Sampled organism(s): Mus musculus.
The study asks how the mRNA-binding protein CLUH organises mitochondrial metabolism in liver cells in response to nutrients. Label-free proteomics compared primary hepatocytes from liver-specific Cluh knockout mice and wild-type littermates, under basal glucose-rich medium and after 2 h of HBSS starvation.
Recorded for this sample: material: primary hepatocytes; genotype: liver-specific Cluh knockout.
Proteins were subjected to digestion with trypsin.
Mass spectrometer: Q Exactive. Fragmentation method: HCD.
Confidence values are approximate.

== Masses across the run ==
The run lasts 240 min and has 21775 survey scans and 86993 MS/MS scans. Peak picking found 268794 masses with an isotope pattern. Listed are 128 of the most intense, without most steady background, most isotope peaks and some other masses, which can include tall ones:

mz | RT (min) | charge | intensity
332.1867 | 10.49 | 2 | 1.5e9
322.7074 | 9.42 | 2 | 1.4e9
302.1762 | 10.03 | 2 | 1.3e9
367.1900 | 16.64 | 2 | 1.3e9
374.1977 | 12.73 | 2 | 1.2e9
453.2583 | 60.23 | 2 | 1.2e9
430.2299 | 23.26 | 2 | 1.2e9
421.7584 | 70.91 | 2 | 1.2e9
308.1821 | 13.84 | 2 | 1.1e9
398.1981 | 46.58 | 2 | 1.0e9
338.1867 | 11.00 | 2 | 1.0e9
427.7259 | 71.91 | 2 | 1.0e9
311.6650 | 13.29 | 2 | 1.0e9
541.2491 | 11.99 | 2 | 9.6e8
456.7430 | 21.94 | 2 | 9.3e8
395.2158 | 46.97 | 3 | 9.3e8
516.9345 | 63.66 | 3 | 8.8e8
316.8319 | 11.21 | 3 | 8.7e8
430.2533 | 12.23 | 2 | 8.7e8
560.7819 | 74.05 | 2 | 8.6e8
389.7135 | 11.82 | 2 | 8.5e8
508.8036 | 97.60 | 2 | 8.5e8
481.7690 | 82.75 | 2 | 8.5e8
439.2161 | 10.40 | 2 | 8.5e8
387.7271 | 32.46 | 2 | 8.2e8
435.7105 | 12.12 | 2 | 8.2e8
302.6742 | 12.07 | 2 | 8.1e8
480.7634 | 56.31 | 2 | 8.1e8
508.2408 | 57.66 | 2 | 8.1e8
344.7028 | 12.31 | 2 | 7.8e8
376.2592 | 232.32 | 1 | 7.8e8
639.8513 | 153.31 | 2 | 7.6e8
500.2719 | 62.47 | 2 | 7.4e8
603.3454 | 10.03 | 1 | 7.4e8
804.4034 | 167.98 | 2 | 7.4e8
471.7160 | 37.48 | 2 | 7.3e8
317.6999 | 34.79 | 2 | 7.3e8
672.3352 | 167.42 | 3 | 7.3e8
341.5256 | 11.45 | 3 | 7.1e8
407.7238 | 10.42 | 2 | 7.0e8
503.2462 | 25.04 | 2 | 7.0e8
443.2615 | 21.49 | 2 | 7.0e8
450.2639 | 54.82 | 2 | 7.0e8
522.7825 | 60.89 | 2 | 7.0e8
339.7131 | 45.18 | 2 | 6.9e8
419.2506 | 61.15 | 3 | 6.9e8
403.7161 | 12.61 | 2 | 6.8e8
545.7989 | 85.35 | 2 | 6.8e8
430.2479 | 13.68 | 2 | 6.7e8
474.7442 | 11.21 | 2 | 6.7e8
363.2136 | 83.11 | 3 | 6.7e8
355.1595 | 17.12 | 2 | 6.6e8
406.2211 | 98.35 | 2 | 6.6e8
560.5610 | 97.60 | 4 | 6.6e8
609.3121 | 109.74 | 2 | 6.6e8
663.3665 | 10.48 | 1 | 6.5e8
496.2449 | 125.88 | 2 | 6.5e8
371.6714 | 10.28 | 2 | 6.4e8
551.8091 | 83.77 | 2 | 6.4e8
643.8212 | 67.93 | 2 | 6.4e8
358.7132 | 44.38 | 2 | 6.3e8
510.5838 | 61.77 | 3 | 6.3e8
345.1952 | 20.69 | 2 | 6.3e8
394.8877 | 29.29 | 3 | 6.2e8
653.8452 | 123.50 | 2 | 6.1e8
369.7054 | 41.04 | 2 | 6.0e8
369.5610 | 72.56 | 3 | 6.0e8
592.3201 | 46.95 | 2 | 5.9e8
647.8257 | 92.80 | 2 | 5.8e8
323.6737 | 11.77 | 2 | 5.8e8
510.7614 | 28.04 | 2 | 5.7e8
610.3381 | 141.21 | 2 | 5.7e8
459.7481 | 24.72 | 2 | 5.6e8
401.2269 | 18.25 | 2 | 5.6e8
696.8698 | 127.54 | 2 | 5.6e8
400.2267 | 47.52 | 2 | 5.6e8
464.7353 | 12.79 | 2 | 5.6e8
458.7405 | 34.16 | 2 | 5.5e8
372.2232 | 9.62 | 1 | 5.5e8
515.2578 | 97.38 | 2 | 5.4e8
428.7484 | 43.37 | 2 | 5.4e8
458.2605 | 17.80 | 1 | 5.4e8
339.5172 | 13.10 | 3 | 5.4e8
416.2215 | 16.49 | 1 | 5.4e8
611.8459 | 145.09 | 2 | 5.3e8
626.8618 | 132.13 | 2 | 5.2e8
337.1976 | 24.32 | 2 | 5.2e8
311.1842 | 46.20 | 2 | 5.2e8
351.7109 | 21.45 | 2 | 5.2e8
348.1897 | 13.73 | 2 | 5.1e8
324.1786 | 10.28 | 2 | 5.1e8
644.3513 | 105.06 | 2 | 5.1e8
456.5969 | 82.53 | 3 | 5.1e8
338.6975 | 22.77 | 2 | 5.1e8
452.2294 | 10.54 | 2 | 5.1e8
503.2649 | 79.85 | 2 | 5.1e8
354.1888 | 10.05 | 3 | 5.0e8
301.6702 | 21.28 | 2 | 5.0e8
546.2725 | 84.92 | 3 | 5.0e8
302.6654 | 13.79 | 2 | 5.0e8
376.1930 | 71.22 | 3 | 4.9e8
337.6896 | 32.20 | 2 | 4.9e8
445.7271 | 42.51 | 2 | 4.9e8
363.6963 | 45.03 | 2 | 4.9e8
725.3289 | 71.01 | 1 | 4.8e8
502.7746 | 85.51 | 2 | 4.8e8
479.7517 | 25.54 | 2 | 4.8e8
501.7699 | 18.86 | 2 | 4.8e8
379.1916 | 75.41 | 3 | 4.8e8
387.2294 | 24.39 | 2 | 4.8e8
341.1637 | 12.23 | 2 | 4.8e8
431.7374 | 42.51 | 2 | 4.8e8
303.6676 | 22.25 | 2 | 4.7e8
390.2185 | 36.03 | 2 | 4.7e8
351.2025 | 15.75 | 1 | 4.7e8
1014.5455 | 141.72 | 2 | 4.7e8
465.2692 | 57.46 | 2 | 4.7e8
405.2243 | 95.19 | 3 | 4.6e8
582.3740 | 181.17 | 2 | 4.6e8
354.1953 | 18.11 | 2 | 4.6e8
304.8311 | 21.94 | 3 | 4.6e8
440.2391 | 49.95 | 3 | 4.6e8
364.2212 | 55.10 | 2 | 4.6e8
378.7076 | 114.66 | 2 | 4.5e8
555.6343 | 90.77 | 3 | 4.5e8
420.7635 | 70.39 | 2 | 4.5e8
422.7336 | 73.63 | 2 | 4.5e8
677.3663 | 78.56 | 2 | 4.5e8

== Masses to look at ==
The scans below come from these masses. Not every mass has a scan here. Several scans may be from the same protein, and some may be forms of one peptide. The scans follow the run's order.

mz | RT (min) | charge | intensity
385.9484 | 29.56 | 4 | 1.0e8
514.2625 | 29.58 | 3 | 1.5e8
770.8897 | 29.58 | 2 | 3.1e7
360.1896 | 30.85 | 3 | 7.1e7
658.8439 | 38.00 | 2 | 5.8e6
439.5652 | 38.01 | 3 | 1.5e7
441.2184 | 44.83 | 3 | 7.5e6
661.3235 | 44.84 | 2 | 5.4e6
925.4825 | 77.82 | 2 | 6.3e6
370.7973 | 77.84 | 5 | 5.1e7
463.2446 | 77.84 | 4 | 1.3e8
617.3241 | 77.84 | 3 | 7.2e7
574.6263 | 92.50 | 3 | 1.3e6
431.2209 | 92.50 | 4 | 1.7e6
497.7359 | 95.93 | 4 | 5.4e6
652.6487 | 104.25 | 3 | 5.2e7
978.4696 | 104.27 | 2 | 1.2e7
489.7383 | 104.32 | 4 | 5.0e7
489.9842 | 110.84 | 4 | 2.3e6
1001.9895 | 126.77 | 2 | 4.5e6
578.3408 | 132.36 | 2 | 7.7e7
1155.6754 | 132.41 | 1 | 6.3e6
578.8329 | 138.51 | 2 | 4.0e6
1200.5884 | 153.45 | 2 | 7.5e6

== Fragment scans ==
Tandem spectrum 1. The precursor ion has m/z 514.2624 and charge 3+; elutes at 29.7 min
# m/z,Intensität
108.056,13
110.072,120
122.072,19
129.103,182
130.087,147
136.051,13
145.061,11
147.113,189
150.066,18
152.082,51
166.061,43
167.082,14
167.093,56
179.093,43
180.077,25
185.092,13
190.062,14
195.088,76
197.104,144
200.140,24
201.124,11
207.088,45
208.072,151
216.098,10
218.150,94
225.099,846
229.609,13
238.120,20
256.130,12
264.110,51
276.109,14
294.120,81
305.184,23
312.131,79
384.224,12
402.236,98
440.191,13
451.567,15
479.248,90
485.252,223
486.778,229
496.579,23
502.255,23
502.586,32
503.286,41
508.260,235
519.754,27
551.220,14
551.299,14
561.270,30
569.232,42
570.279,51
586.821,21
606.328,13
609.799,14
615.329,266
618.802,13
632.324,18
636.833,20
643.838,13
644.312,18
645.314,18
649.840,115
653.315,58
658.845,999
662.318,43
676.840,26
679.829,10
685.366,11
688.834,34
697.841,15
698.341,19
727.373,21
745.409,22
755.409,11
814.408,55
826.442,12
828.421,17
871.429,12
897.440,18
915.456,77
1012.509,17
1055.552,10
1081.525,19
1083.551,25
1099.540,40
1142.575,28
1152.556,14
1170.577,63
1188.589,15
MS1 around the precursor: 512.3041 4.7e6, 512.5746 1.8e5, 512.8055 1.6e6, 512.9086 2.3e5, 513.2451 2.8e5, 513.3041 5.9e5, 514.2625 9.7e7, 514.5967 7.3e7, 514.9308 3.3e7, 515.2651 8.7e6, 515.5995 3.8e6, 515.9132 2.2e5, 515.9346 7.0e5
Assignments:
- y1 +K, 147.113
- y2 +A, 218.150
- y3 +S, 305.184
- y4 +P, 402.236
- y5 +T, 503.286
- y6 +E, 632.324
- y7 +L, 745.409
- y9++ +AR, 486.778
- y10++ +E, 551.299
- y11++ +A, 586.821
- y12++ +G, 615.329
- y13++ +S, 658.845
- y14++ +H, 727.373
- y14+++, 485.252
- b2 +SH, 225.099
- b3 +S, 312.131
- b5 +GA, 440.191
- b6 +E, 569.232
- b10++, 519.754
- b11++ +T, 570.279
- b12++ +P, 618.802
- b13++ +S, 662.318
- b14++ +A, 697.841
- y1-H2O, 129.103
- y1-NH3, 130.087
- y2-H2O, 200.140
- y2-NH3, 201.124
- y4-H2O, 384.224
- y12-H2O++, 606.328
- y13-H2O++, 649.840
- b2-H2O, 207.088
- b3-H2O, 294.120
- b6-H2O, 551.220
- b11-H2O++, 561.270
- b12-H2O++, 609.799
- b13-H2O++, 653.315
- b14-H2O++, 688.834
- a2, 197.104
- prec-H2O+++, 508.260
- internal-SG, 145.061
- internal-PS-H2O, 167.082
- internal-PS, 185.092
- internal-SGA, 216.098
- internal-PSA-H2O, 238.120
- internal-PSA, 256.130
- imm(H), 110.072
- b14++ iso1, 698.341
Top hit: SHSGAEARLETPSAK
Reliability: secure, 99%
Other contenders: none found
Source protein: Long-chain specific acyl-CoA dehydrogenase, mitochondrial (Acadl, P51174)

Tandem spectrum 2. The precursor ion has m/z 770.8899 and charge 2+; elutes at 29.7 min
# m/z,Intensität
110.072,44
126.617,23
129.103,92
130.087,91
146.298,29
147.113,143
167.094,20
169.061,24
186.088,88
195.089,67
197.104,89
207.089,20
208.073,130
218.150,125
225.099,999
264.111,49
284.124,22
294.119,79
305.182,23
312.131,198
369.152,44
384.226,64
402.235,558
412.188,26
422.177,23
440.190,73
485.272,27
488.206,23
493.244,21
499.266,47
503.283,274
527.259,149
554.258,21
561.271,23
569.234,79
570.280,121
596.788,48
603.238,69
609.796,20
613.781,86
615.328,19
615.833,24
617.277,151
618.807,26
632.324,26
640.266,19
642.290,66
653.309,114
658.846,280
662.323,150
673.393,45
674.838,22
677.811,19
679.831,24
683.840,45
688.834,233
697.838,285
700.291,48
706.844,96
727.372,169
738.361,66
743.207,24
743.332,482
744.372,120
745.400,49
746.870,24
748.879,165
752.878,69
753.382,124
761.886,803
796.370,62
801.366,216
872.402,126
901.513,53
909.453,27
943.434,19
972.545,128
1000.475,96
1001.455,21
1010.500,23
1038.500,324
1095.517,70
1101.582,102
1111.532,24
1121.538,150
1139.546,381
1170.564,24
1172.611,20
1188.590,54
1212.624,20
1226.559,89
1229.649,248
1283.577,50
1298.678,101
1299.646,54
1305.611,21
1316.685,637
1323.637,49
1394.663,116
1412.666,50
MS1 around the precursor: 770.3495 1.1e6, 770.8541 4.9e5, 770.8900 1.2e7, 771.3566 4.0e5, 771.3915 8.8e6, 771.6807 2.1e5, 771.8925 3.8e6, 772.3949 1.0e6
Same neutral mass as scan 1, in a different charge state and at about the same time. Recurring here: scan 1's y2, y3, y4, y5, y6, y12++, y13++ and y14++.
Assignments:
- y1 +K, 147.113
- y2 +A, 218.150
- y3 +S, 305.182
- y4 +P, 402.235
- y5 +T, 503.283
- y6 +E, 632.324
- y8 +RL, 901.513
- y9 +A, 972.545
- y10 +E, 1101.582
- y12 +GA, 1229.649
- y12++, 615.328
- y13 +S, 1316.685
- y13++, 658.846
- y14++ +H, 727.372
- b2 +SH, 225.099
- b3 +S, 312.131
- b4 +G, 369.152
- b5 +A, 440.190
- b6 +E, 569.234
- b7 +A, 640.266
- b8 +R, 796.370
- b9 +L, 909.453
- b10 +E, 1038.500
- b11 +T, 1139.546
- b11++, 570.280
- b12++ +P, 618.807
- b13 +S, 1323.637
- b13++, 662.323
- b14 +A, 1394.663
- b14++, 697.838
- y1-H2O, 129.103
- y1-NH3, 130.087
- y4-H2O, 384.226
- y5-H2O, 485.272
- y12-NH3, 1212.624
- y13-H2O, 1298.678
- y13-NH3, 1299.646
- b2-H2O, 207.089
- b3-H2O, 294.119
- b5-H2O, 422.177
- b11-H2O, 1121.538
- b11-H2O++, 561.271
- b12-H2O++, 609.796
- b13-H2O, 1305.611
- b13-H2O++, 653.309
- b14-H2O++, 688.834
- a2, 197.104
- a10, 1010.500
- prec-H2O++, 761.886
- imm(H), 110.072
- y12++ iso1, 615.833
Top hit: SHSGAEARLETPSAK
Reliability: secure, 99%
Other contenders: none found
Source protein: Long-chain specific acyl-CoA dehydrogenase, mitochondrial (Acadl, P51174)

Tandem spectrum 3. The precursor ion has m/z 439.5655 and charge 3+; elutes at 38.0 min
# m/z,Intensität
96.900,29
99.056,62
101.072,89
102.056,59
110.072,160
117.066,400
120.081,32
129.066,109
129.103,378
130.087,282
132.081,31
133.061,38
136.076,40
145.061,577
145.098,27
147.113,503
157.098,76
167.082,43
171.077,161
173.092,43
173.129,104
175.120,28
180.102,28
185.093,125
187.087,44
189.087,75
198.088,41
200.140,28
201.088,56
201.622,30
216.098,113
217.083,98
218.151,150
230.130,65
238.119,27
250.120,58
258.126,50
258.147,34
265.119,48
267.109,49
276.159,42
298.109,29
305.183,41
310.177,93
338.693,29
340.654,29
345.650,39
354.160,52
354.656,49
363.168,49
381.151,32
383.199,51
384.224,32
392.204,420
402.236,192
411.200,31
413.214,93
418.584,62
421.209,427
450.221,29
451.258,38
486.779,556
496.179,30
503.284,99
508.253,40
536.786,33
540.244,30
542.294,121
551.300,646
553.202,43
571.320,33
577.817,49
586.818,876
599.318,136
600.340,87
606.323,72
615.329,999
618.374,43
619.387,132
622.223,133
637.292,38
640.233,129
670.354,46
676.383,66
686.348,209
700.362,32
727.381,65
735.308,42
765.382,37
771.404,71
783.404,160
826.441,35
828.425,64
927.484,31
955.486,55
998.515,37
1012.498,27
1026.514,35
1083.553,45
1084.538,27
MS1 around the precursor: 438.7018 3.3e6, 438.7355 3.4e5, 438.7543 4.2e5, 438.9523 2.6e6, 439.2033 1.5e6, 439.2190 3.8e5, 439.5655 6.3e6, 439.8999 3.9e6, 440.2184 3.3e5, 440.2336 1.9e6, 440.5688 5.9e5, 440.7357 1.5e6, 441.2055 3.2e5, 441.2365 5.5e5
Against scan 2, the neutral mass is about 224.09 Da lighter. Recurring here: that scan's y1, y2, y3, y4, y5 and y12++. Moved by the same mass: scan 2's b4 to 145.061 (b2 here), b5 to 216.098 (b3 here).
Assignments:
- y1 +K, 147.113
- y2 +A, 218.151
- y3 +S, 305.183
- y4 +P, 402.236
- y4++, 201.622
- y5 +T, 503.284
- y8++ +RLE, 451.258
- y9++ +A, 486.779
- y10++ +E, 551.300
- y11++ +A, 586.818
- y12++ +G, 615.329
- b2 +SG, 145.061
- b3 +A, 216.098
- y1-H2O, 129.103
- y1-NH3, 130.087
- y2-H2O, 200.140
- y4-H2O, 384.224
- y10-H2O++, 542.294
- y11-H2O++, 577.817
- y12-H2O++, 606.323
- b3-H2O, 198.088
- a2, 117.066
- internal-GA-CO, 101.072
- internal-GA, 129.066
- internal-PS-CO, 157.098
- internal-PS-H2O, 167.082
- internal-AE-CO, 173.092
- internal-PS, 185.093
- internal-AE, 201.088
- imm(E), 102.056
Top hit: SGAEARLETPSAK
Reliability: secure, 99%
Other contenders: none found
Source protein: Long-chain specific acyl-CoA dehydrogenase, mitochondrial (Acadl, P51174)

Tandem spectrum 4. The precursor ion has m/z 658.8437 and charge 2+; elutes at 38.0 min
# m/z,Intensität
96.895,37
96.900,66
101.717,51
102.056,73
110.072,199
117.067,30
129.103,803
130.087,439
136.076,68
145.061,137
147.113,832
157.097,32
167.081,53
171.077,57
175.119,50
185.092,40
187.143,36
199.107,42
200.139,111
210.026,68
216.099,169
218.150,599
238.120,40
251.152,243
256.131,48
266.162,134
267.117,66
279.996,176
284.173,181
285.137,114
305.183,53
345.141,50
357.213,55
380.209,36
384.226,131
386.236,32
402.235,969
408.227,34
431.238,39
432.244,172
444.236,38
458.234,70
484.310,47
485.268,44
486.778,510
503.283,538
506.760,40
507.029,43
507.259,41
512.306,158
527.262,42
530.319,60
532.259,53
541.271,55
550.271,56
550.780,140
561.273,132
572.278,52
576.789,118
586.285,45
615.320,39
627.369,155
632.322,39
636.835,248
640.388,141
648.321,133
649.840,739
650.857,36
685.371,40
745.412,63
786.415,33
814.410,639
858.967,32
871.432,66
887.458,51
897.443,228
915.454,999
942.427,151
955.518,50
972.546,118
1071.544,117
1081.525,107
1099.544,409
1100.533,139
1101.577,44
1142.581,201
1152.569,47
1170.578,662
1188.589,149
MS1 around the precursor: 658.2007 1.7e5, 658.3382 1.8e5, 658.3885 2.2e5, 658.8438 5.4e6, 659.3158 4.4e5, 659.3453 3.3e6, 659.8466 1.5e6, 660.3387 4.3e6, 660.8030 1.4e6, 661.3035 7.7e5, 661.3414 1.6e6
The same neutral mass as scan 3, at another charge and at about the same time. Shared peaks include that scan's b3, y1, y2, y3, y4, y5, y9++ and y12++.
Assignments:
- y1 +K, 147.113
- y2 +A, 218.150
- y3 +S, 305.183
- y4 +P, 402.235
- y5 +T, 503.283
- y6 +E, 632.322
- y7 +L, 745.412
- y9 +AR, 972.546
- y9++, 486.778
- y10 +E, 1101.577
- y12++ +GA, 615.320
- b2 +SG, 145.061
- b3 +A, 216.099
- b4 +E, 345.141
- b6 +AR, 572.278
- b7 +L, 685.371
- b8 +E, 814.410
- b9 +T, 915.454
- b9++, 458.234
- b10++ +P, 506.760
- b11 +S, 1099.544
- b11++, 550.271
- b12 +A, 1170.578
- y1-H2O, 129.103
- y1-NH3, 130.087
- y2-H2O, 200.139
- y4-H2O, 384.226
- y5-H2O, 485.268
- y9-NH3, 955.518
- b9-H2O, 897.443
- b11-H2O, 1081.525
- b11-H2O++, 541.271
- b12-H2O, 1152.569
- b12-H2O++, 576.789
- a2, 117.067
- a8, 786.415
- a9, 887.458
- a11, 1071.544
- a12, 1142.581
- prec-H2O++, 649.840
- internal-PS-CO, 157.097
- internal-PS-H2O, 167.081
- internal-PS, 185.092
- internal-TP, 199.107
- internal-PSA-H2O, 238.120
- internal-PSA, 256.131
- imm(E), 102.056
- b10++ iso1, 507.259
Top hit: SGAEARLETPSAK
Reliability: secure, 99%
Other contenders: none found
Source protein: Long-chain specific acyl-CoA dehydrogenase, mitochondrial (Acadl, P51174)

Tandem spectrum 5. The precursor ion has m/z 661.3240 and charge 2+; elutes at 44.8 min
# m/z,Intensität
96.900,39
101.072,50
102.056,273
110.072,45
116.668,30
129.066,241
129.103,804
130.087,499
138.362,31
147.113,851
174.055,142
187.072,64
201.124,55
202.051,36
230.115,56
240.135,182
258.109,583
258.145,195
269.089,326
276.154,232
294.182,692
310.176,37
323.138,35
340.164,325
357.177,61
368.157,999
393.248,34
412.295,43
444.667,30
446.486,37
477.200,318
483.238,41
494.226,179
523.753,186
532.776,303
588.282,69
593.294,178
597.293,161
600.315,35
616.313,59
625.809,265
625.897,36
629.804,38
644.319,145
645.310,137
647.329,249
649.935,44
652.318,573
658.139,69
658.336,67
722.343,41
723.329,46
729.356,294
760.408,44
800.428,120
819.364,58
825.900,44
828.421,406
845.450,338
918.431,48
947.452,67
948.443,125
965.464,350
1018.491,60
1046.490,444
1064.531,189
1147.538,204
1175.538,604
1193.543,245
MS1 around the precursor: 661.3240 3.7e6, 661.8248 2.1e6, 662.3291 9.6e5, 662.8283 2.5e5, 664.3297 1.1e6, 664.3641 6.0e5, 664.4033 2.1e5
Assignments:
- y1 +K, 147.113
- y2 +E, 276.154
- y3 +W(+31.99), 494.226
- y4 +V, 593.294
- y5 +E, 722.343
- y7 +SR, 965.464
- y7++, 483.238
- y8 +V, 1064.531
- y8++, 532.776
- y9++ +E, 597.293
- y10++ +G, 625.809
- b2 +AG, 129.066
- b3 +E, 258.109
- b4 +V, 357.177
- b6 +SR, 600.315
- b7 +E, 729.356
- b8 +V, 828.421
- b9 +W(+31.99), 1046.490
- b9++, 523.753
- b10 +E, 1175.538
- y1-H2O, 129.103
- y1-NH3, 130.087
- y2-H2O, 258.145
- y3-NH3, 477.200
- y7-H2O, 947.452
- y7-NH3, 948.443
- y9-H2O++, 588.282
- a2, 101.072
- a3, 230.115
- a8, 800.428
- a10, 1147.538
- prec-H2O++, 652.318
- internal-GE, 187.072
- imm(E), 102.056
Top hit: AGEVSREVW(+31.99)EK
Reliability: probable, 90%
Other contenders: none found
Source protein: Long-chain specific acyl-CoA dehydrogenase, mitochondrial (Acadl, P51174)

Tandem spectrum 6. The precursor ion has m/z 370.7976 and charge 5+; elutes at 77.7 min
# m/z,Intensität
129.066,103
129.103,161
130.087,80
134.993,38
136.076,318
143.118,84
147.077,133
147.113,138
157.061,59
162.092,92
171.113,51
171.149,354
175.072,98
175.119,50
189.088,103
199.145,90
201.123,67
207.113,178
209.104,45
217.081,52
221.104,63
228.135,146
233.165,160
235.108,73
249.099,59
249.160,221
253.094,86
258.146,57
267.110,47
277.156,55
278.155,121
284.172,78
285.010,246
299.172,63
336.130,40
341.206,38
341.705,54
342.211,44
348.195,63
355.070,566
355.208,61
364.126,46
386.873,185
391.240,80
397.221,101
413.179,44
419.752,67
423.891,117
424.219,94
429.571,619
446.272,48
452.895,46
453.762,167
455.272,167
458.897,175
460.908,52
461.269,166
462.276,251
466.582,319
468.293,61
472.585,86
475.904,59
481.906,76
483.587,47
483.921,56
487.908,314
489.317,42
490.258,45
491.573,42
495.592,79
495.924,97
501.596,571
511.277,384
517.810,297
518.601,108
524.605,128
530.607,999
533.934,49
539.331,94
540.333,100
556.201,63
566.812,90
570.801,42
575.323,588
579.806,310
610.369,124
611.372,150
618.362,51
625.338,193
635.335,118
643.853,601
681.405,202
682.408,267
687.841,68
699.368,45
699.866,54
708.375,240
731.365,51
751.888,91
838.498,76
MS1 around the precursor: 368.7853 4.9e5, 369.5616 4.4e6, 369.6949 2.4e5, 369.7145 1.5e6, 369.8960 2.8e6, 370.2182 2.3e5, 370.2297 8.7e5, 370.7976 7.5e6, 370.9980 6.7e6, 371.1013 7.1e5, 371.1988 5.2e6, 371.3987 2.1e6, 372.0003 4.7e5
Assignments:
- y1 +K, 147.113
- y4 +SVR, 489.317
- y5 +E, 618.362
- y7++ +FR, 461.269
- y8++ +I, 517.810
- y9++ +D, 575.323
- y10++ +H, 643.853
- y10+++, 429.571
- y11++ +E, 708.375
- y11+++, 472.585
- y12++ +S, 751.888
- y12+++, 501.596
- y13+++ +S, 530.607
- b3 +IFS, 348.195
- y1-H2O, 129.103
- y1-NH3, 130.087
- y9-NH3++, 566.812
- y10-NH3++, 635.335
- y11-H2O++, 699.368
- y11-NH3++, 699.866
- a2, 233.165
Top hit: IFSSEHDIFRESVRK
Reliability: secure, 99%
Other contenders: none found
Source protein: Long-chain specific acyl-CoA dehydrogenase, mitochondrial (Acadl, P51174)
Likely also present: VVAGVAAALAHK, charge 3, m/z 369.56; its peaks: b2 199.145, y2 284.172, y3 355.208, y4 468.293, y5 539.331, y6 610.369, y7 681.405

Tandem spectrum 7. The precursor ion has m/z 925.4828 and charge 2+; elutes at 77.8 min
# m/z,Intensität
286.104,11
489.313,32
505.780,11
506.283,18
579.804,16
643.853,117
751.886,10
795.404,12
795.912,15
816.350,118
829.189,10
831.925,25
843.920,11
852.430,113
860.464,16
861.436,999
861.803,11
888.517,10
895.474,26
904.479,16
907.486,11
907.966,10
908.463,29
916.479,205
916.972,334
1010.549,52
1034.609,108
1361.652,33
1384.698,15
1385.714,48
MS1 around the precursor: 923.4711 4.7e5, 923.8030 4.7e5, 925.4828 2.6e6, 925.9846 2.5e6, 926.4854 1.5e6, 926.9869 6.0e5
The same neutral mass as scan 6, at another charge and at about the same time. Recurring here: scan 6's y4, y10++ and y12++.
Assignments:
- y4, 489.313
- y8, 1034.609
- y10++ +HD, 643.853
- y12++ +SE, 751.886
- y13++ +S, 795.404
- b7, 816.350
- b11, 1361.652
- b14++ +SVR, 852.430
- b14-NH3++, 843.920
- prec-H2O++, 916.479
- prec-NH3++, 916.972
- y13++ iso1, 795.912
Top hit: IFSSEHDIFRESVRK
Reliability: probable, 90%
Other contenders: none found
Source protein: Long-chain specific acyl-CoA dehydrogenase, mitochondrial (Acadl, P51174)

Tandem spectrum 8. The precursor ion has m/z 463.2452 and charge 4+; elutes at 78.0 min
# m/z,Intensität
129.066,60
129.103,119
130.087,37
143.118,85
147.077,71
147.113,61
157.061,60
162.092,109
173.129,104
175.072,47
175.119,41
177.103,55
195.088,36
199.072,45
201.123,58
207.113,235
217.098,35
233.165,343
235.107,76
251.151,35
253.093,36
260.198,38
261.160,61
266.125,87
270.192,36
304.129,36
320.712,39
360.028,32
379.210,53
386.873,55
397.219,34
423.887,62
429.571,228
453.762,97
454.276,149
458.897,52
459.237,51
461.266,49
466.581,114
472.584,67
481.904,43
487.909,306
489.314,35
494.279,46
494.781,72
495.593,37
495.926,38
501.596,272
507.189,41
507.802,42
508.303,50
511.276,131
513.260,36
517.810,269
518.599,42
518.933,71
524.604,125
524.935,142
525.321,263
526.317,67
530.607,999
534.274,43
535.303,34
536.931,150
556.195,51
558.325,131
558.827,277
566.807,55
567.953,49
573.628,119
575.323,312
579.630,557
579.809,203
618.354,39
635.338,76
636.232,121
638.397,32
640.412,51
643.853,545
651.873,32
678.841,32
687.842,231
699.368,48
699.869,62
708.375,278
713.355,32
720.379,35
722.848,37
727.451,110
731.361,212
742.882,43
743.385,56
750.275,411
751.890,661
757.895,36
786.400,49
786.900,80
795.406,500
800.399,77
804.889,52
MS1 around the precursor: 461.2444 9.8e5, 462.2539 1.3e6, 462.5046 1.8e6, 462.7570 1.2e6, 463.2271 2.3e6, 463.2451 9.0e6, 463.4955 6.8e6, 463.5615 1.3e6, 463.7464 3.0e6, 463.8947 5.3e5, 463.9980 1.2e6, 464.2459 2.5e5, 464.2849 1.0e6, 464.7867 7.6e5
The same neutral mass as scan 6, in a different charge state and at about the same time. The peaks in common include scan 6's y9++, y10++, y10+++, y11++, y11+++, y12++, y12+++ and y13+++.
Assignments:
- y1 +K, 147.113
- y4 +SVR, 489.314
- y5 +E, 618.354
- y7++ +FR, 461.266
- y8++ +I, 517.810
- y9++ +D, 575.323
- y10++ +H, 643.853
- y10+++, 429.571
- y11++ +E, 708.375
- y11+++, 472.584
- y12++ +S, 751.890
- y12+++, 501.596
- y13++ +S, 795.406
- y13+++, 530.607
- y14+++ +F, 579.630
- b2 +IF, 261.160
- y1-H2O, 129.103
- y1-NH3, 130.087
- y9-NH3++, 566.807
- y10-NH3++, 635.338
- y11-H2O++, 699.368
- y12-H2O++, 742.882
- y13-H2O++, 786.400
- y13-NH3++, 786.900
- a2, 233.165
- internal-SS-CO, 147.077
- internal-SS-H2O, 157.061
- internal-SS, 175.072
- internal-FS-CO, 207.113
- internal-FS-H2O, 217.098
- internal-FS, 235.107
- internal-HD, 253.093
- y11-H2O++ iso1, 699.869
- y12-H2O++ iso1, 743.385
Top hit: IFSSEHDIFRESVRK
Reliability: secure, 99%
Other contenders: none found
Source protein: Long-chain specific acyl-CoA dehydrogenase, mitochondrial (Acadl, P51174)

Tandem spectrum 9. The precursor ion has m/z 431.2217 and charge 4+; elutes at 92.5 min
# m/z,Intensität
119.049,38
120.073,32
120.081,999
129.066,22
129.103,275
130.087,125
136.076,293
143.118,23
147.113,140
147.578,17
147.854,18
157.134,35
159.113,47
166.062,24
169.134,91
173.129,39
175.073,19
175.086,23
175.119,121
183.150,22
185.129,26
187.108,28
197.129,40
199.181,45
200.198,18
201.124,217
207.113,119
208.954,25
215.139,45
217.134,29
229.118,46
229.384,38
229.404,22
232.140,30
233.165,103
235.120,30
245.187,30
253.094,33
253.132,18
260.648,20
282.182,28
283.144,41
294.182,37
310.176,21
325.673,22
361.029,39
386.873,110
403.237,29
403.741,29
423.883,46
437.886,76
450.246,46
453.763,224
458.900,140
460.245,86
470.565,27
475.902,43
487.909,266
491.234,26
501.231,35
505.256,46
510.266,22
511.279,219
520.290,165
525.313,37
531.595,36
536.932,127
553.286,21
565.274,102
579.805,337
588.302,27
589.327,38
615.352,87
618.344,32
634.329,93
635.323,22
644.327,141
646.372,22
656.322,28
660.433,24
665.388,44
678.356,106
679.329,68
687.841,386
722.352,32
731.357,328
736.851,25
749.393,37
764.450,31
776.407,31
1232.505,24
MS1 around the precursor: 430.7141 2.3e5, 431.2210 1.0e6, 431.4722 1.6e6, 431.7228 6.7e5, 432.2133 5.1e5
Relative to scan 7, this peptide measures about 128.09 Da lighter. Moved by the same mass, divided by the ion's charge: that scan's y10++ to 579.805 (y9++ here), y12++ to 687.841 (y11++ here), y13++ to 731.357 (y12++ here).
Assignments:
- y1 +R, 175.119
- y5, 646.372
- y7++ +IF, 453.763
- y8++ +D, 511.279
- y9++ +H, 579.805
- y9+++, 386.873
- y10++ +E, 644.327
- y11++ +S, 687.841
- y11+++, 458.900
- y12++ +S, 731.357
- y12+++, 487.909
- y13+++ +F, 536.932
- y6-NH3, 776.407
- y10-H2O++, 635.323
- y11-NH3++, 679.329
- y12-H2O++, 722.352
- a2, 233.165
- internal-SV-CO, 159.113
- internal-SS, 175.073
- internal-SV, 187.108
- internal-DI-CO, 201.124
- internal-DI, 229.118
- internal-HD, 253.094
- imm(F), 120.081
Top hit: IFSSEHDIFRESVR
Reliability: secure, 99%
Other contenders: none found
Source protein: Long-chain specific acyl-CoA dehydrogenase, mitochondrial (Acadl, P51174)
Likely also present: IAIDAGFR, charge 2, m/z 431.74; its peaks: b2 185.129, y4 450.246, y5 565.274, y6 678.356, y7 749.393

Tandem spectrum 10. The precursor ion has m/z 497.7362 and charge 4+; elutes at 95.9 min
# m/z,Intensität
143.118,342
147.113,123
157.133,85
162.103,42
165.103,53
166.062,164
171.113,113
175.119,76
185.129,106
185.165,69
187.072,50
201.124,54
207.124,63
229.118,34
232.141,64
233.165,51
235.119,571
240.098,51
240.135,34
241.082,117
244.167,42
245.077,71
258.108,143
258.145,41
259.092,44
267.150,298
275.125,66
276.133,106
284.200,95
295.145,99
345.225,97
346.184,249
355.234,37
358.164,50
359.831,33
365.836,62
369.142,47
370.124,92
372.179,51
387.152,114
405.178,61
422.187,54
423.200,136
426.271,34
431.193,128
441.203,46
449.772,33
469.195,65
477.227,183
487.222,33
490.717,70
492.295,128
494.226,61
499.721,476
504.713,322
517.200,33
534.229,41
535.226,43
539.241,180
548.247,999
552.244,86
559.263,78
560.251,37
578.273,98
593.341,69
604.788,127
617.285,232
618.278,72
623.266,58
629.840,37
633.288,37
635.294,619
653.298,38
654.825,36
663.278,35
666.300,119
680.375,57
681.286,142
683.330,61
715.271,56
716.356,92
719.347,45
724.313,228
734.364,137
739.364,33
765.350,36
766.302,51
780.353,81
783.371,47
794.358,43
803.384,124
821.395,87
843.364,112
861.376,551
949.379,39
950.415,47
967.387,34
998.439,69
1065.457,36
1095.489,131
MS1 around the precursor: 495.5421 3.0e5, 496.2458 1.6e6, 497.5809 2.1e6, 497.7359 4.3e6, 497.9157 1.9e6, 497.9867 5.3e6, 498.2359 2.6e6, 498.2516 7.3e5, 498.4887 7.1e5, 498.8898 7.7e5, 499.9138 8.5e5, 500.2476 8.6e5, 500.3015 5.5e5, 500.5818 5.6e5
Assignments:
- y1 +K, 147.113
- y3 +W(+31.99)E, 494.226
- y4 +E, 623.266
- y5 +T, 724.313
- y6 +H, 861.376
- y6++, 431.193
- y7 +H, 998.439
- y7++, 499.721
- y8 +P, 1095.489
- y8++, 548.247
- y8+++, 365.836
- y9++ +I, 604.788
- y12++ +EEV, 783.371
- b2 +FF, 295.145
- b3 +Q, 423.200
- b4 +E, 552.244
- b5 +E, 681.286
- b6 +V, 780.353
- b11++, 683.330
- y2-H2O, 258.145
- y6-H2O, 843.364
- y6-H2O++, 422.187
- y7-H2O++, 490.717
- y8-H2O++, 539.241
- b4-H2O, 534.229
- b4-NH3, 535.226
- b5-H2O, 663.278
- a2, 267.150
- a5, 653.298
- internal-EV-CO, 201.124
- internal-PH-CO, 207.124
- internal-EV, 229.118
- internal-PH, 235.119
- internal-QE-H2O, 240.098
- internal-EE-H2O, 241.082
- internal-QE, 258.108
- internal-EE, 259.092
- internal-HH, 275.125
- internal-FQ, 276.133
- internal-EEV, 358.164
- internal-QEE-H2O, 369.142
- internal-PHH, 372.179
- internal-QEE, 387.152
- internal-FQE, 405.178
Top hit: FFQEEVIPHHTEW(+31.99)EK
Reliability: probable, 90%
Other contenders: none found
Source protein: Long-chain specific acyl-CoA dehydrogenase, mitochondrial (Acadl, P51174)

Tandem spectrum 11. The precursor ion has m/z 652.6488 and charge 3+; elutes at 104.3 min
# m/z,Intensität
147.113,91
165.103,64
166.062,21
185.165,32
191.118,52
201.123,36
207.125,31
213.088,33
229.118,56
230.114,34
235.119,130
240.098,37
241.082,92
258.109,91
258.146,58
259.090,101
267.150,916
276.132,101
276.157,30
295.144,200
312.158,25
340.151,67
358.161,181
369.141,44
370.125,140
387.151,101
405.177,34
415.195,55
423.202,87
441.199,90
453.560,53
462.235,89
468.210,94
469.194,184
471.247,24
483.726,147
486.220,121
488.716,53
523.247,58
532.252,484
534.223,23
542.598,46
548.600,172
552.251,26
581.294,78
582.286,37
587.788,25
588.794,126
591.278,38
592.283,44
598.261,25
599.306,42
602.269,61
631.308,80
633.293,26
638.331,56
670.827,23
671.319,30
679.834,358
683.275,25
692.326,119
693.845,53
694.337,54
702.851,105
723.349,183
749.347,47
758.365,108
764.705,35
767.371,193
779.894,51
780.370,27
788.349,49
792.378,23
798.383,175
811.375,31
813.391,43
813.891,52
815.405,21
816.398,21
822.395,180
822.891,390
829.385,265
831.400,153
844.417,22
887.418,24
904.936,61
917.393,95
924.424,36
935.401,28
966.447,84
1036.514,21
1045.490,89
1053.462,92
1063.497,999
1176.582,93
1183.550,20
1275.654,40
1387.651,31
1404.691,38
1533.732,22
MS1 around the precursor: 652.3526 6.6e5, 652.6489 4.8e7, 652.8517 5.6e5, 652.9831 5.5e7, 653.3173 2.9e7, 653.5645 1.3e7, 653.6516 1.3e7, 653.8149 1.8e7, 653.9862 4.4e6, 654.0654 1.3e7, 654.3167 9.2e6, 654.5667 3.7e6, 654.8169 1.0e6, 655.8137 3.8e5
Relative to scan 10, the neutral mass is about 31.99 Da lighter. Recurring here: scan 10's b2, b3, b4 and y1. Shifted by that mass, divided by the ion's charge: that scan's y3 to 462.235, y4 to 591.278, y5 to 692.326, y6 to 829.385, y6++ to 415.195.
Assignments:
- y1 +K, 147.113
- y2 +E, 276.157
- y3 +W, 462.235
- y4 +E, 591.278
- y5 +T, 692.326
- y6 +H, 829.385
- y6++, 415.195
- y7 +H, 966.447
- y7++, 483.726
- y8 +P, 1063.497
- y8++, 532.252
- y9 +I, 1176.582
- y9++, 588.794
- y10 +V, 1275.654
- y10++, 638.331
- y11 +E, 1404.691
- y11++, 702.851
- y12 +E, 1533.732
- y12++, 767.371
- y13++ +Q, 831.400
- y14++ +F, 904.936
- b2 +FF, 295.144
- b3 +Q, 423.202
- b4 +E, 552.251
- y2-H2O, 258.146
- y6-H2O, 811.375
- y8-H2O, 1045.490
- y8-H2O++, 523.247
- y11-H2O++, 693.845
- y11-NH3++, 694.337
- y12-H2O++, 758.365
- y13-H2O++, 822.395
- y13-NH3++, 822.891
- a2, 267.150
- internal-EV-CO, 201.123
- internal-PH-CO, 207.125
- internal-EV, 229.118
- internal-QE-CO, 230.114
- internal-PH, 235.119
- internal-QE-H2O, 240.098
- internal-QE, 258.109
- internal-FQ, 276.132
- internal-EEV-H2O, 340.151
- internal-EEV, 358.161
- internal-QEE-H2O, 369.141
- internal-QEE, 387.151
- internal-FQE, 405.177
- internal-EEVI, 471.247
- internal-QEEV, 486.220
- internal-FQEE, 534.223
- internal-PHHTE, 602.269
- internal-PHHTEW, 788.349
Top hit: FFQEEVIPHHTEWEK
Reliability: secure, 99%
Other contenders: none found
Source protein: Long-chain specific acyl-CoA dehydrogenase, mitochondrial (Acadl, P51174)

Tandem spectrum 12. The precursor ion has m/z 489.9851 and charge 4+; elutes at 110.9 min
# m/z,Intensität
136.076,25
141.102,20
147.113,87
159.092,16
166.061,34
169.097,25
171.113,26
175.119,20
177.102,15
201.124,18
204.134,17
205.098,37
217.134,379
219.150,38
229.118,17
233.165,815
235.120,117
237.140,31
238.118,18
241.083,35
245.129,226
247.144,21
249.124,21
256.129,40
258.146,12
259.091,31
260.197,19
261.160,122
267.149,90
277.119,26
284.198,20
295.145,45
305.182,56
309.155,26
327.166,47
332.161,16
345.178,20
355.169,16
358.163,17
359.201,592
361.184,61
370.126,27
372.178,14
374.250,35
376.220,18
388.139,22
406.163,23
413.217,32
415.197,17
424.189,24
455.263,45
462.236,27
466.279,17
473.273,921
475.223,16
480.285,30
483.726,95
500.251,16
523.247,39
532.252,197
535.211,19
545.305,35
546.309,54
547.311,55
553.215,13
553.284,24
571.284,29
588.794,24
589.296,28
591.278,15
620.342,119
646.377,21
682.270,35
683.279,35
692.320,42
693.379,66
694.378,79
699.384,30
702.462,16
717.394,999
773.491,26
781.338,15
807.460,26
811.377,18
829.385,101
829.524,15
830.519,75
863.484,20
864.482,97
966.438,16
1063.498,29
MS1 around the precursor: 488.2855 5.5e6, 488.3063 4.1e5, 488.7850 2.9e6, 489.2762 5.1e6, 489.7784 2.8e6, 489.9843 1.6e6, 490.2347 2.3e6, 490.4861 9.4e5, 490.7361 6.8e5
Relative to scan 11, the neutral mass is about 0.99 Da heavier. Shared peaks include that scan's y5, y6, y6++, y7, y7++, y8, y8++ and y9++. Shifted by that mass: scan 11's b3 to 424.189.
Assignments:
- y1 +K, 147.113
- y3 +WE, 462.236
- y4 +E, 591.278
- y5 +T, 692.320
- y6 +H, 829.385
- y6++, 415.197
- y7 +H, 966.438
- y7++, 483.726
- y8 +P, 1063.498
- y8++, 532.252
- y8+++, 355.169
- y9++ +I, 588.794
- b2 +FF, 295.145
- b3 +Q(+0.98), 424.189
- b5 +EE, 682.270
- b6 +V, 781.338
- y2-H2O, 258.146
- y6-H2O, 811.377
- y8-H2O++, 523.247
- b4-H2O, 535.211
- a2, 267.149
- imm(W), 159.092
- y9++ iso1, 589.296
Top hit: FFQ(+0.98)EEVIPHHTEWEK
Reliability: probable, 90%
Other contenders: none found
Source protein: Long-chain specific acyl-CoA dehydrogenase, mitochondrial (Acadl, P51174)

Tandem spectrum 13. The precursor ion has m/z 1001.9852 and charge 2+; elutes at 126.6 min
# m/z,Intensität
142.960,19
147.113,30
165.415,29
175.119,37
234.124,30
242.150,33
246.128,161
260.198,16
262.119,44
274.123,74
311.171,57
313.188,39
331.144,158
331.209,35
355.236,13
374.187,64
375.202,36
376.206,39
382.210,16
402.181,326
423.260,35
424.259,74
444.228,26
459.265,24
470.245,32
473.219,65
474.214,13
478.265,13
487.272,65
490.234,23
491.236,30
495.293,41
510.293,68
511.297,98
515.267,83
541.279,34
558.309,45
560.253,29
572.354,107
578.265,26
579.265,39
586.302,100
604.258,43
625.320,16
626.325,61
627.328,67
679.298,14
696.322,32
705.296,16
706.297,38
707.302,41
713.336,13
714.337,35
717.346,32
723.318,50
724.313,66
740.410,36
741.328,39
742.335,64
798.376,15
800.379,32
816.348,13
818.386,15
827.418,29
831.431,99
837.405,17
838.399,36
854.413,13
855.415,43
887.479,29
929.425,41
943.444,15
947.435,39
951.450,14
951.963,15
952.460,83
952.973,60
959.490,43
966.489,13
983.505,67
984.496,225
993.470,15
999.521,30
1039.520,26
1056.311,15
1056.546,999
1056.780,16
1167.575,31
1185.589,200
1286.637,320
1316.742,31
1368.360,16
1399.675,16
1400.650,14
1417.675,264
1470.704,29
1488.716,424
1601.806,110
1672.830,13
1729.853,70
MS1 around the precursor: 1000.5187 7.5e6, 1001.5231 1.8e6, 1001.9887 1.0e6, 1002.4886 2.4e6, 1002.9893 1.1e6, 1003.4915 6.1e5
Assignments:
- y1 +R, 175.119
- y3 +GV, 331.209
- y4 +Q, 459.265
- y5 +L, 572.354
- y8 +GSD, 831.431
- y10 +GA, 959.490
- y11 +P, 1056.546
- y12 +E, 1185.589
- y13 +T, 1286.637
- y14 +M, 1417.675
- y15 +A, 1488.716
- y16 +I, 1601.806
- y17 +A, 1672.830
- y18 +G, 1729.853
- b2 +C(+57.02)I, 274.123
- b3 +G, 331.144
- b4 +A, 402.181
- b5 +I, 515.267
- b6 +A, 586.302
- b7 +M, 717.346
- b8 +T, 818.386
- b9 +E, 947.435
- y11-NH3, 1039.520
- y12-H2O, 1167.575
- y14-H2O, 1399.675
- y14-NH3, 1400.650
- y15-H2O, 1470.704
- b8-H2O, 800.379
- b9-H2O, 929.425
- a2, 246.128
- a4, 374.187
- a5, 487.272
- a6, 558.309
- prec-NH3++, 993.470
- internal-LQ, 242.150
- internal-GAIA, 313.188
- internal-IGAI, 355.236
Top hit: C(+57.02)IGAIAMTEPGAGSDLQGVR
Reliability: secure, 99%
Other contenders: none found
Source protein: Long-chain specific acyl-CoA dehydrogenase, mitochondrial (Acadl, P51174)

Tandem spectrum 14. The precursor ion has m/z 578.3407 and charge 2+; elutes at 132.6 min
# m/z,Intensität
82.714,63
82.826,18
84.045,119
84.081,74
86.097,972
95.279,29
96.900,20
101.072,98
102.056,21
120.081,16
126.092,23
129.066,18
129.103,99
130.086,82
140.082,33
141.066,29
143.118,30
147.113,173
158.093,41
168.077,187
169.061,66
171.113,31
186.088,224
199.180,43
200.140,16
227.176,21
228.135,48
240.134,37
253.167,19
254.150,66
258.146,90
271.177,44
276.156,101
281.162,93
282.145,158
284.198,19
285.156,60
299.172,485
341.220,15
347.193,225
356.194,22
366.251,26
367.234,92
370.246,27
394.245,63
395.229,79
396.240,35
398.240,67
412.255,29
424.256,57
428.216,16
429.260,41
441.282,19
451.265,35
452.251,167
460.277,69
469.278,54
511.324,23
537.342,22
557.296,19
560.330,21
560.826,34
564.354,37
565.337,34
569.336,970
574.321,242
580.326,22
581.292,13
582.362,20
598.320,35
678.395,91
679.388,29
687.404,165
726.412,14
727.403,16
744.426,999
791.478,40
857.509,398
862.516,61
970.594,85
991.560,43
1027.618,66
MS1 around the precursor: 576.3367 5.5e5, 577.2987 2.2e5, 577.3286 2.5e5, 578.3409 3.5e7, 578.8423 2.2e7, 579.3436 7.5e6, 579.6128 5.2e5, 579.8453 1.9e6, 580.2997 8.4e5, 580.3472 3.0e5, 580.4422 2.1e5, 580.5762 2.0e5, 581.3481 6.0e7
Assignments:
- y1 +K, 147.113
- y2 +E, 276.156
- y3 +A, 347.193
- y4 +I, 460.277
- y5 +N, 574.321
- y6 +I, 687.404
- y7 +G, 744.426
- y8 +L, 857.509
- y8++, 429.260
- y9 +L, 970.594
- y10 +G, 1027.618
- b2 +QG, 186.088
- b3 +L, 299.172
- b4 +L, 412.255
- b5 +G, 469.278
- b6 +I, 582.362
- y1-H2O, 129.103
- y1-NH3, 130.086
- y2-H2O, 258.146
- y5-NH3, 557.296
- y7-H2O, 726.412
- y7-NH3, 727.403
- b2-H2O, 168.077
- b2-NH3, 169.061
- b3-H2O, 281.162
- b3-NH3, 282.145
- b4-H2O, 394.245
- b4-NH3, 395.229
- b5-H2O, 451.265
- b5-NH3, 452.251
- b6-H2O, 564.354
- b6-NH3, 565.337
- b7-H2O, 678.395
- b8-H2O, 791.478
- b9-H2O, 862.516
- b10-H2O, 991.560
- a1, 101.072
- a2, 158.093
- a3, 271.177
- a5, 441.282
- prec-H2O++, 569.336
- internal-GL-CO, 143.118
- internal-GL, 171.113
- internal-LL-CO, 199.180
- internal-IN-CO, 200.140
- internal-LL, 227.176
- internal-IN, 228.135
- internal-GLL, 284.198
- internal-GIN, 285.156
- internal-INI, 341.220
- internal-LGIN, 398.240
- internal-NIAE, 428.216
- imm(E-H2O), 84.045
- imm(K-NH3), 84.081
- imm(L/I), 86.097
- imm(E), 102.056
Top hit: QGLLGINIAEK
Reliability: secure, 99%
Other contenders: none found
Source protein: Long-chain specific acyl-CoA dehydrogenase, mitochondrial (Acadl, P51174)

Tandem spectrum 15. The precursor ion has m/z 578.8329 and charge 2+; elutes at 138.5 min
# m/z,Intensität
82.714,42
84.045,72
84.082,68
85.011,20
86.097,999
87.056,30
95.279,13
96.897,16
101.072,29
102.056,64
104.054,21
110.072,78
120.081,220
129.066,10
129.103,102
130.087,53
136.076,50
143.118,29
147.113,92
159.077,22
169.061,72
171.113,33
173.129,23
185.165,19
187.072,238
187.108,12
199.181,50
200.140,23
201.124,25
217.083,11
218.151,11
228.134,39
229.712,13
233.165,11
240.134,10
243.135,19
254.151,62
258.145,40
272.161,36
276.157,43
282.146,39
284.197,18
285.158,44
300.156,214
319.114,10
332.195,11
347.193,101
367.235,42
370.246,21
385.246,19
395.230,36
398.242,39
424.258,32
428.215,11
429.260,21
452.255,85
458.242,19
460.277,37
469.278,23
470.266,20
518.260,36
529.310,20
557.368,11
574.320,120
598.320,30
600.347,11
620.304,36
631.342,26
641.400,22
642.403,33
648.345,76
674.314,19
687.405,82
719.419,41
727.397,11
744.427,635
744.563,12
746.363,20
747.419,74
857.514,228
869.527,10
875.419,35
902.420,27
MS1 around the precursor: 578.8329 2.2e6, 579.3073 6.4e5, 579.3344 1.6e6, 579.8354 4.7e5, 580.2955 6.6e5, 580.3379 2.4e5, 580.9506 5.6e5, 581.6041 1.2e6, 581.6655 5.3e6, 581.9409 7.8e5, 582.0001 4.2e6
Compared with scan 14, the neutral mass is about 0.98 Da heavier. The peaks in common include scan 14's y2, y3, y4, y5, y6, y7, y8 and y8++. Moved by the same mass: scan 14's b2 to 187.072, b3 to 300.156, b5 to 470.266.
Assignments:
- y1 +K, 147.113
- y2 +E, 276.157
- y3 +A, 347.193
- y4 +I, 460.277
- y5 +N, 574.320
- y6 +I, 687.405
- y7 +G, 744.427
- y8 +L, 857.514
- y8++, 429.260
- b2 +Q(+0.98)G, 187.072
- b3 +L, 300.156
- b5 +LG, 470.266
- y1-H2O, 129.103
- y1-NH3, 130.087
- y2-H2O, 258.145
- y7-NH3, 727.397
- b2-H2O, 169.061
- b3-H2O, 282.146
- b4-H2O, 395.230
- b5-H2O, 452.255
- a1, 102.056
- a2, 159.077
- a3, 272.161
- internal-GL-CO, 143.118
- internal-GL, 171.113
- internal-IN-CO, 200.140
- internal-IN, 228.134
- internal-GLL, 284.197
- internal-GIN, 285.158
- internal-LGIN, 398.242
- internal-NIAE, 428.215
- imm(E-H2O), 84.045
- imm(K-NH3), 84.082
- imm(L/I), 86.097
- imm(N), 87.056
Top hit: Q(+0.98)GLLGINIAEK
Reliability: secure, 99%
Other contenders: none found
Source protein: Long-chain specific acyl-CoA dehydrogenase, mitochondrial (Acadl, P51174)

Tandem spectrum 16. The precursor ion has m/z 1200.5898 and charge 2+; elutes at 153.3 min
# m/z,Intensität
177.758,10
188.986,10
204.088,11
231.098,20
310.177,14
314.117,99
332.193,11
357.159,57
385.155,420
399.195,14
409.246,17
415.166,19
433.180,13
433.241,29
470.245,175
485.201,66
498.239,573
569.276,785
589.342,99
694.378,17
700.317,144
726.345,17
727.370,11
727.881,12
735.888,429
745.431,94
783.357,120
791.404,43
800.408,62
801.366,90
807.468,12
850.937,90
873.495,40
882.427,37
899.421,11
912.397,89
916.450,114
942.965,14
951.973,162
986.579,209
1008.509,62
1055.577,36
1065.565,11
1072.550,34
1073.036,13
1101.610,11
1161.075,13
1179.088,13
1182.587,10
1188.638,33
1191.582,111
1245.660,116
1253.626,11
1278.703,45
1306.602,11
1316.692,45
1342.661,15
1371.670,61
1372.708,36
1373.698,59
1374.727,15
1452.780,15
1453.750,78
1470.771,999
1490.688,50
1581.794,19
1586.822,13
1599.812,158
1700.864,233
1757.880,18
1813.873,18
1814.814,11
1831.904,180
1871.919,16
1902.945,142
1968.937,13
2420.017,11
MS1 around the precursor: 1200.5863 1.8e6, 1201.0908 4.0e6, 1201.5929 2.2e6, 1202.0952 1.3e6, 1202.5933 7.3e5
Assignments:
- y3 +NAK, 332.193
- y4 +T, 433.241
- y5 +R, 589.342
- y7 +GV, 745.431
- y8 +Q, 873.495
- y9 +L, 986.579
- y10 +D, 1101.610
- y11 +S, 1188.638
- y12 +G, 1245.660
- y13 +A, 1316.692
- y15 +PG, 1470.771
- y15++, 735.888
- y16 +E, 1599.812
- y16++, 800.408
- y17 +T, 1700.864
- y17++, 850.937
- y18 +M, 1831.904
- y18++, 916.450
- y19 +A, 1902.945
- y19++, 951.973
- y20++ +I, 1008.509
- y22++ +GA, 1072.550
- b3 +C(+39.99)IG, 314.117
- b4 +A, 385.155
- b5 +I, 498.239
- b6 +A, 569.276
- b7 +M, 700.317
- b8 +T, 801.366
- y15-NH3, 1453.750
- y15-NH3++, 727.370
- y16-H2O, 1581.794
- y16-H2O++, 791.404
- y18-H2O, 1813.873
- y19-H2O++, 942.965
- b8-H2O, 783.357
- b9-H2O, 912.397
- a4, 357.159
- a5, 470.245
- prec-H2O++, 1191.582
- internal-TE, 231.098
- internal-PGAGSD, 485.201
Top hit: C(+39.99)IGAIAMTEPGAGSDLQGVRTNAK
Reliability: favoured, 75%
Other contenders: none found
Source protein: Long-chain specific acyl-CoA dehydrogenase, mitochondrial (Acadl, P51174), if the peptide is right

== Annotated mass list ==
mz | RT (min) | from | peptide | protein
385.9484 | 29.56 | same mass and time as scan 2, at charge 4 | SHSGAEARLETPSAK | Acadl
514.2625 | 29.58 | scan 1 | SHSGAEARLETPSAK | Acadl
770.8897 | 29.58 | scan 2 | SHSGAEARLETPSAK | Acadl
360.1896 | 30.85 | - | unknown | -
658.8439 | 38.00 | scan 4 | SGAEARLETPSAK | Acadl
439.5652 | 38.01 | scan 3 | SGAEARLETPSAK | Acadl
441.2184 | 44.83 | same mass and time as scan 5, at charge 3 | AGEVSREVW(+31.99)EK | Acadl
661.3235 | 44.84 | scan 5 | AGEVSREVW(+31.99)EK | Acadl
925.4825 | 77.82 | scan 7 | IFSSEHDIFRESVRK | Acadl
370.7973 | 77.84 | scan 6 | IFSSEHDIFRESVRK | Acadl
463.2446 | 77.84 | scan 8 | IFSSEHDIFRESVRK | Acadl
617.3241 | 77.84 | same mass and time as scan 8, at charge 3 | IFSSEHDIFRESVRK | Acadl
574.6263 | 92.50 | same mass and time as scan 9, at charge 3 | IFSSEHDIFRESVR | Acadl
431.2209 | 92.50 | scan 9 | IFSSEHDIFRESVR | Acadl
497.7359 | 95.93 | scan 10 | FFQEEVIPHHTEW(+31.99)EK | Acadl
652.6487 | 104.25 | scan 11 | FFQEEVIPHHTEWEK | Acadl
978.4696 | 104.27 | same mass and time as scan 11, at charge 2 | FFQEEVIPHHTEWEK | Acadl
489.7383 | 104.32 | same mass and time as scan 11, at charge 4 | FFQEEVIPHHTEWEK | Acadl
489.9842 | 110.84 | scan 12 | FFQ(+0.98)EEVIPHHTEWEK | Acadl
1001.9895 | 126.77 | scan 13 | C(+57.02)IGAIAMTEPGAGSDLQGVR | Acadl
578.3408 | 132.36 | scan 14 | QGLLGINIAEK | Acadl
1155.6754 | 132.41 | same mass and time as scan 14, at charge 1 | QGLLGINIAEK | Acadl
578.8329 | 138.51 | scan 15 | Q(+0.98)GLLGINIAEK | Acadl
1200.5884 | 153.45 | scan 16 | C(+39.99)IGAIAMTEPGAGSDLQGVRTNAK (uncertain) | Acadl, if the peptide is right

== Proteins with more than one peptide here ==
- Scans 1, 2, 3, 4, 5, 6, 7, 8, 9, 10, 11, 12, 13, 14 and 15: 8 peptides of Long-chain specific acyl-CoA dehydrogenase, mitochondrial (Acadl, P51174). These scans cover residues 28-42, 52-92, 96-106 and 166-185 of its 430 residues. Scan 16 may belong here too.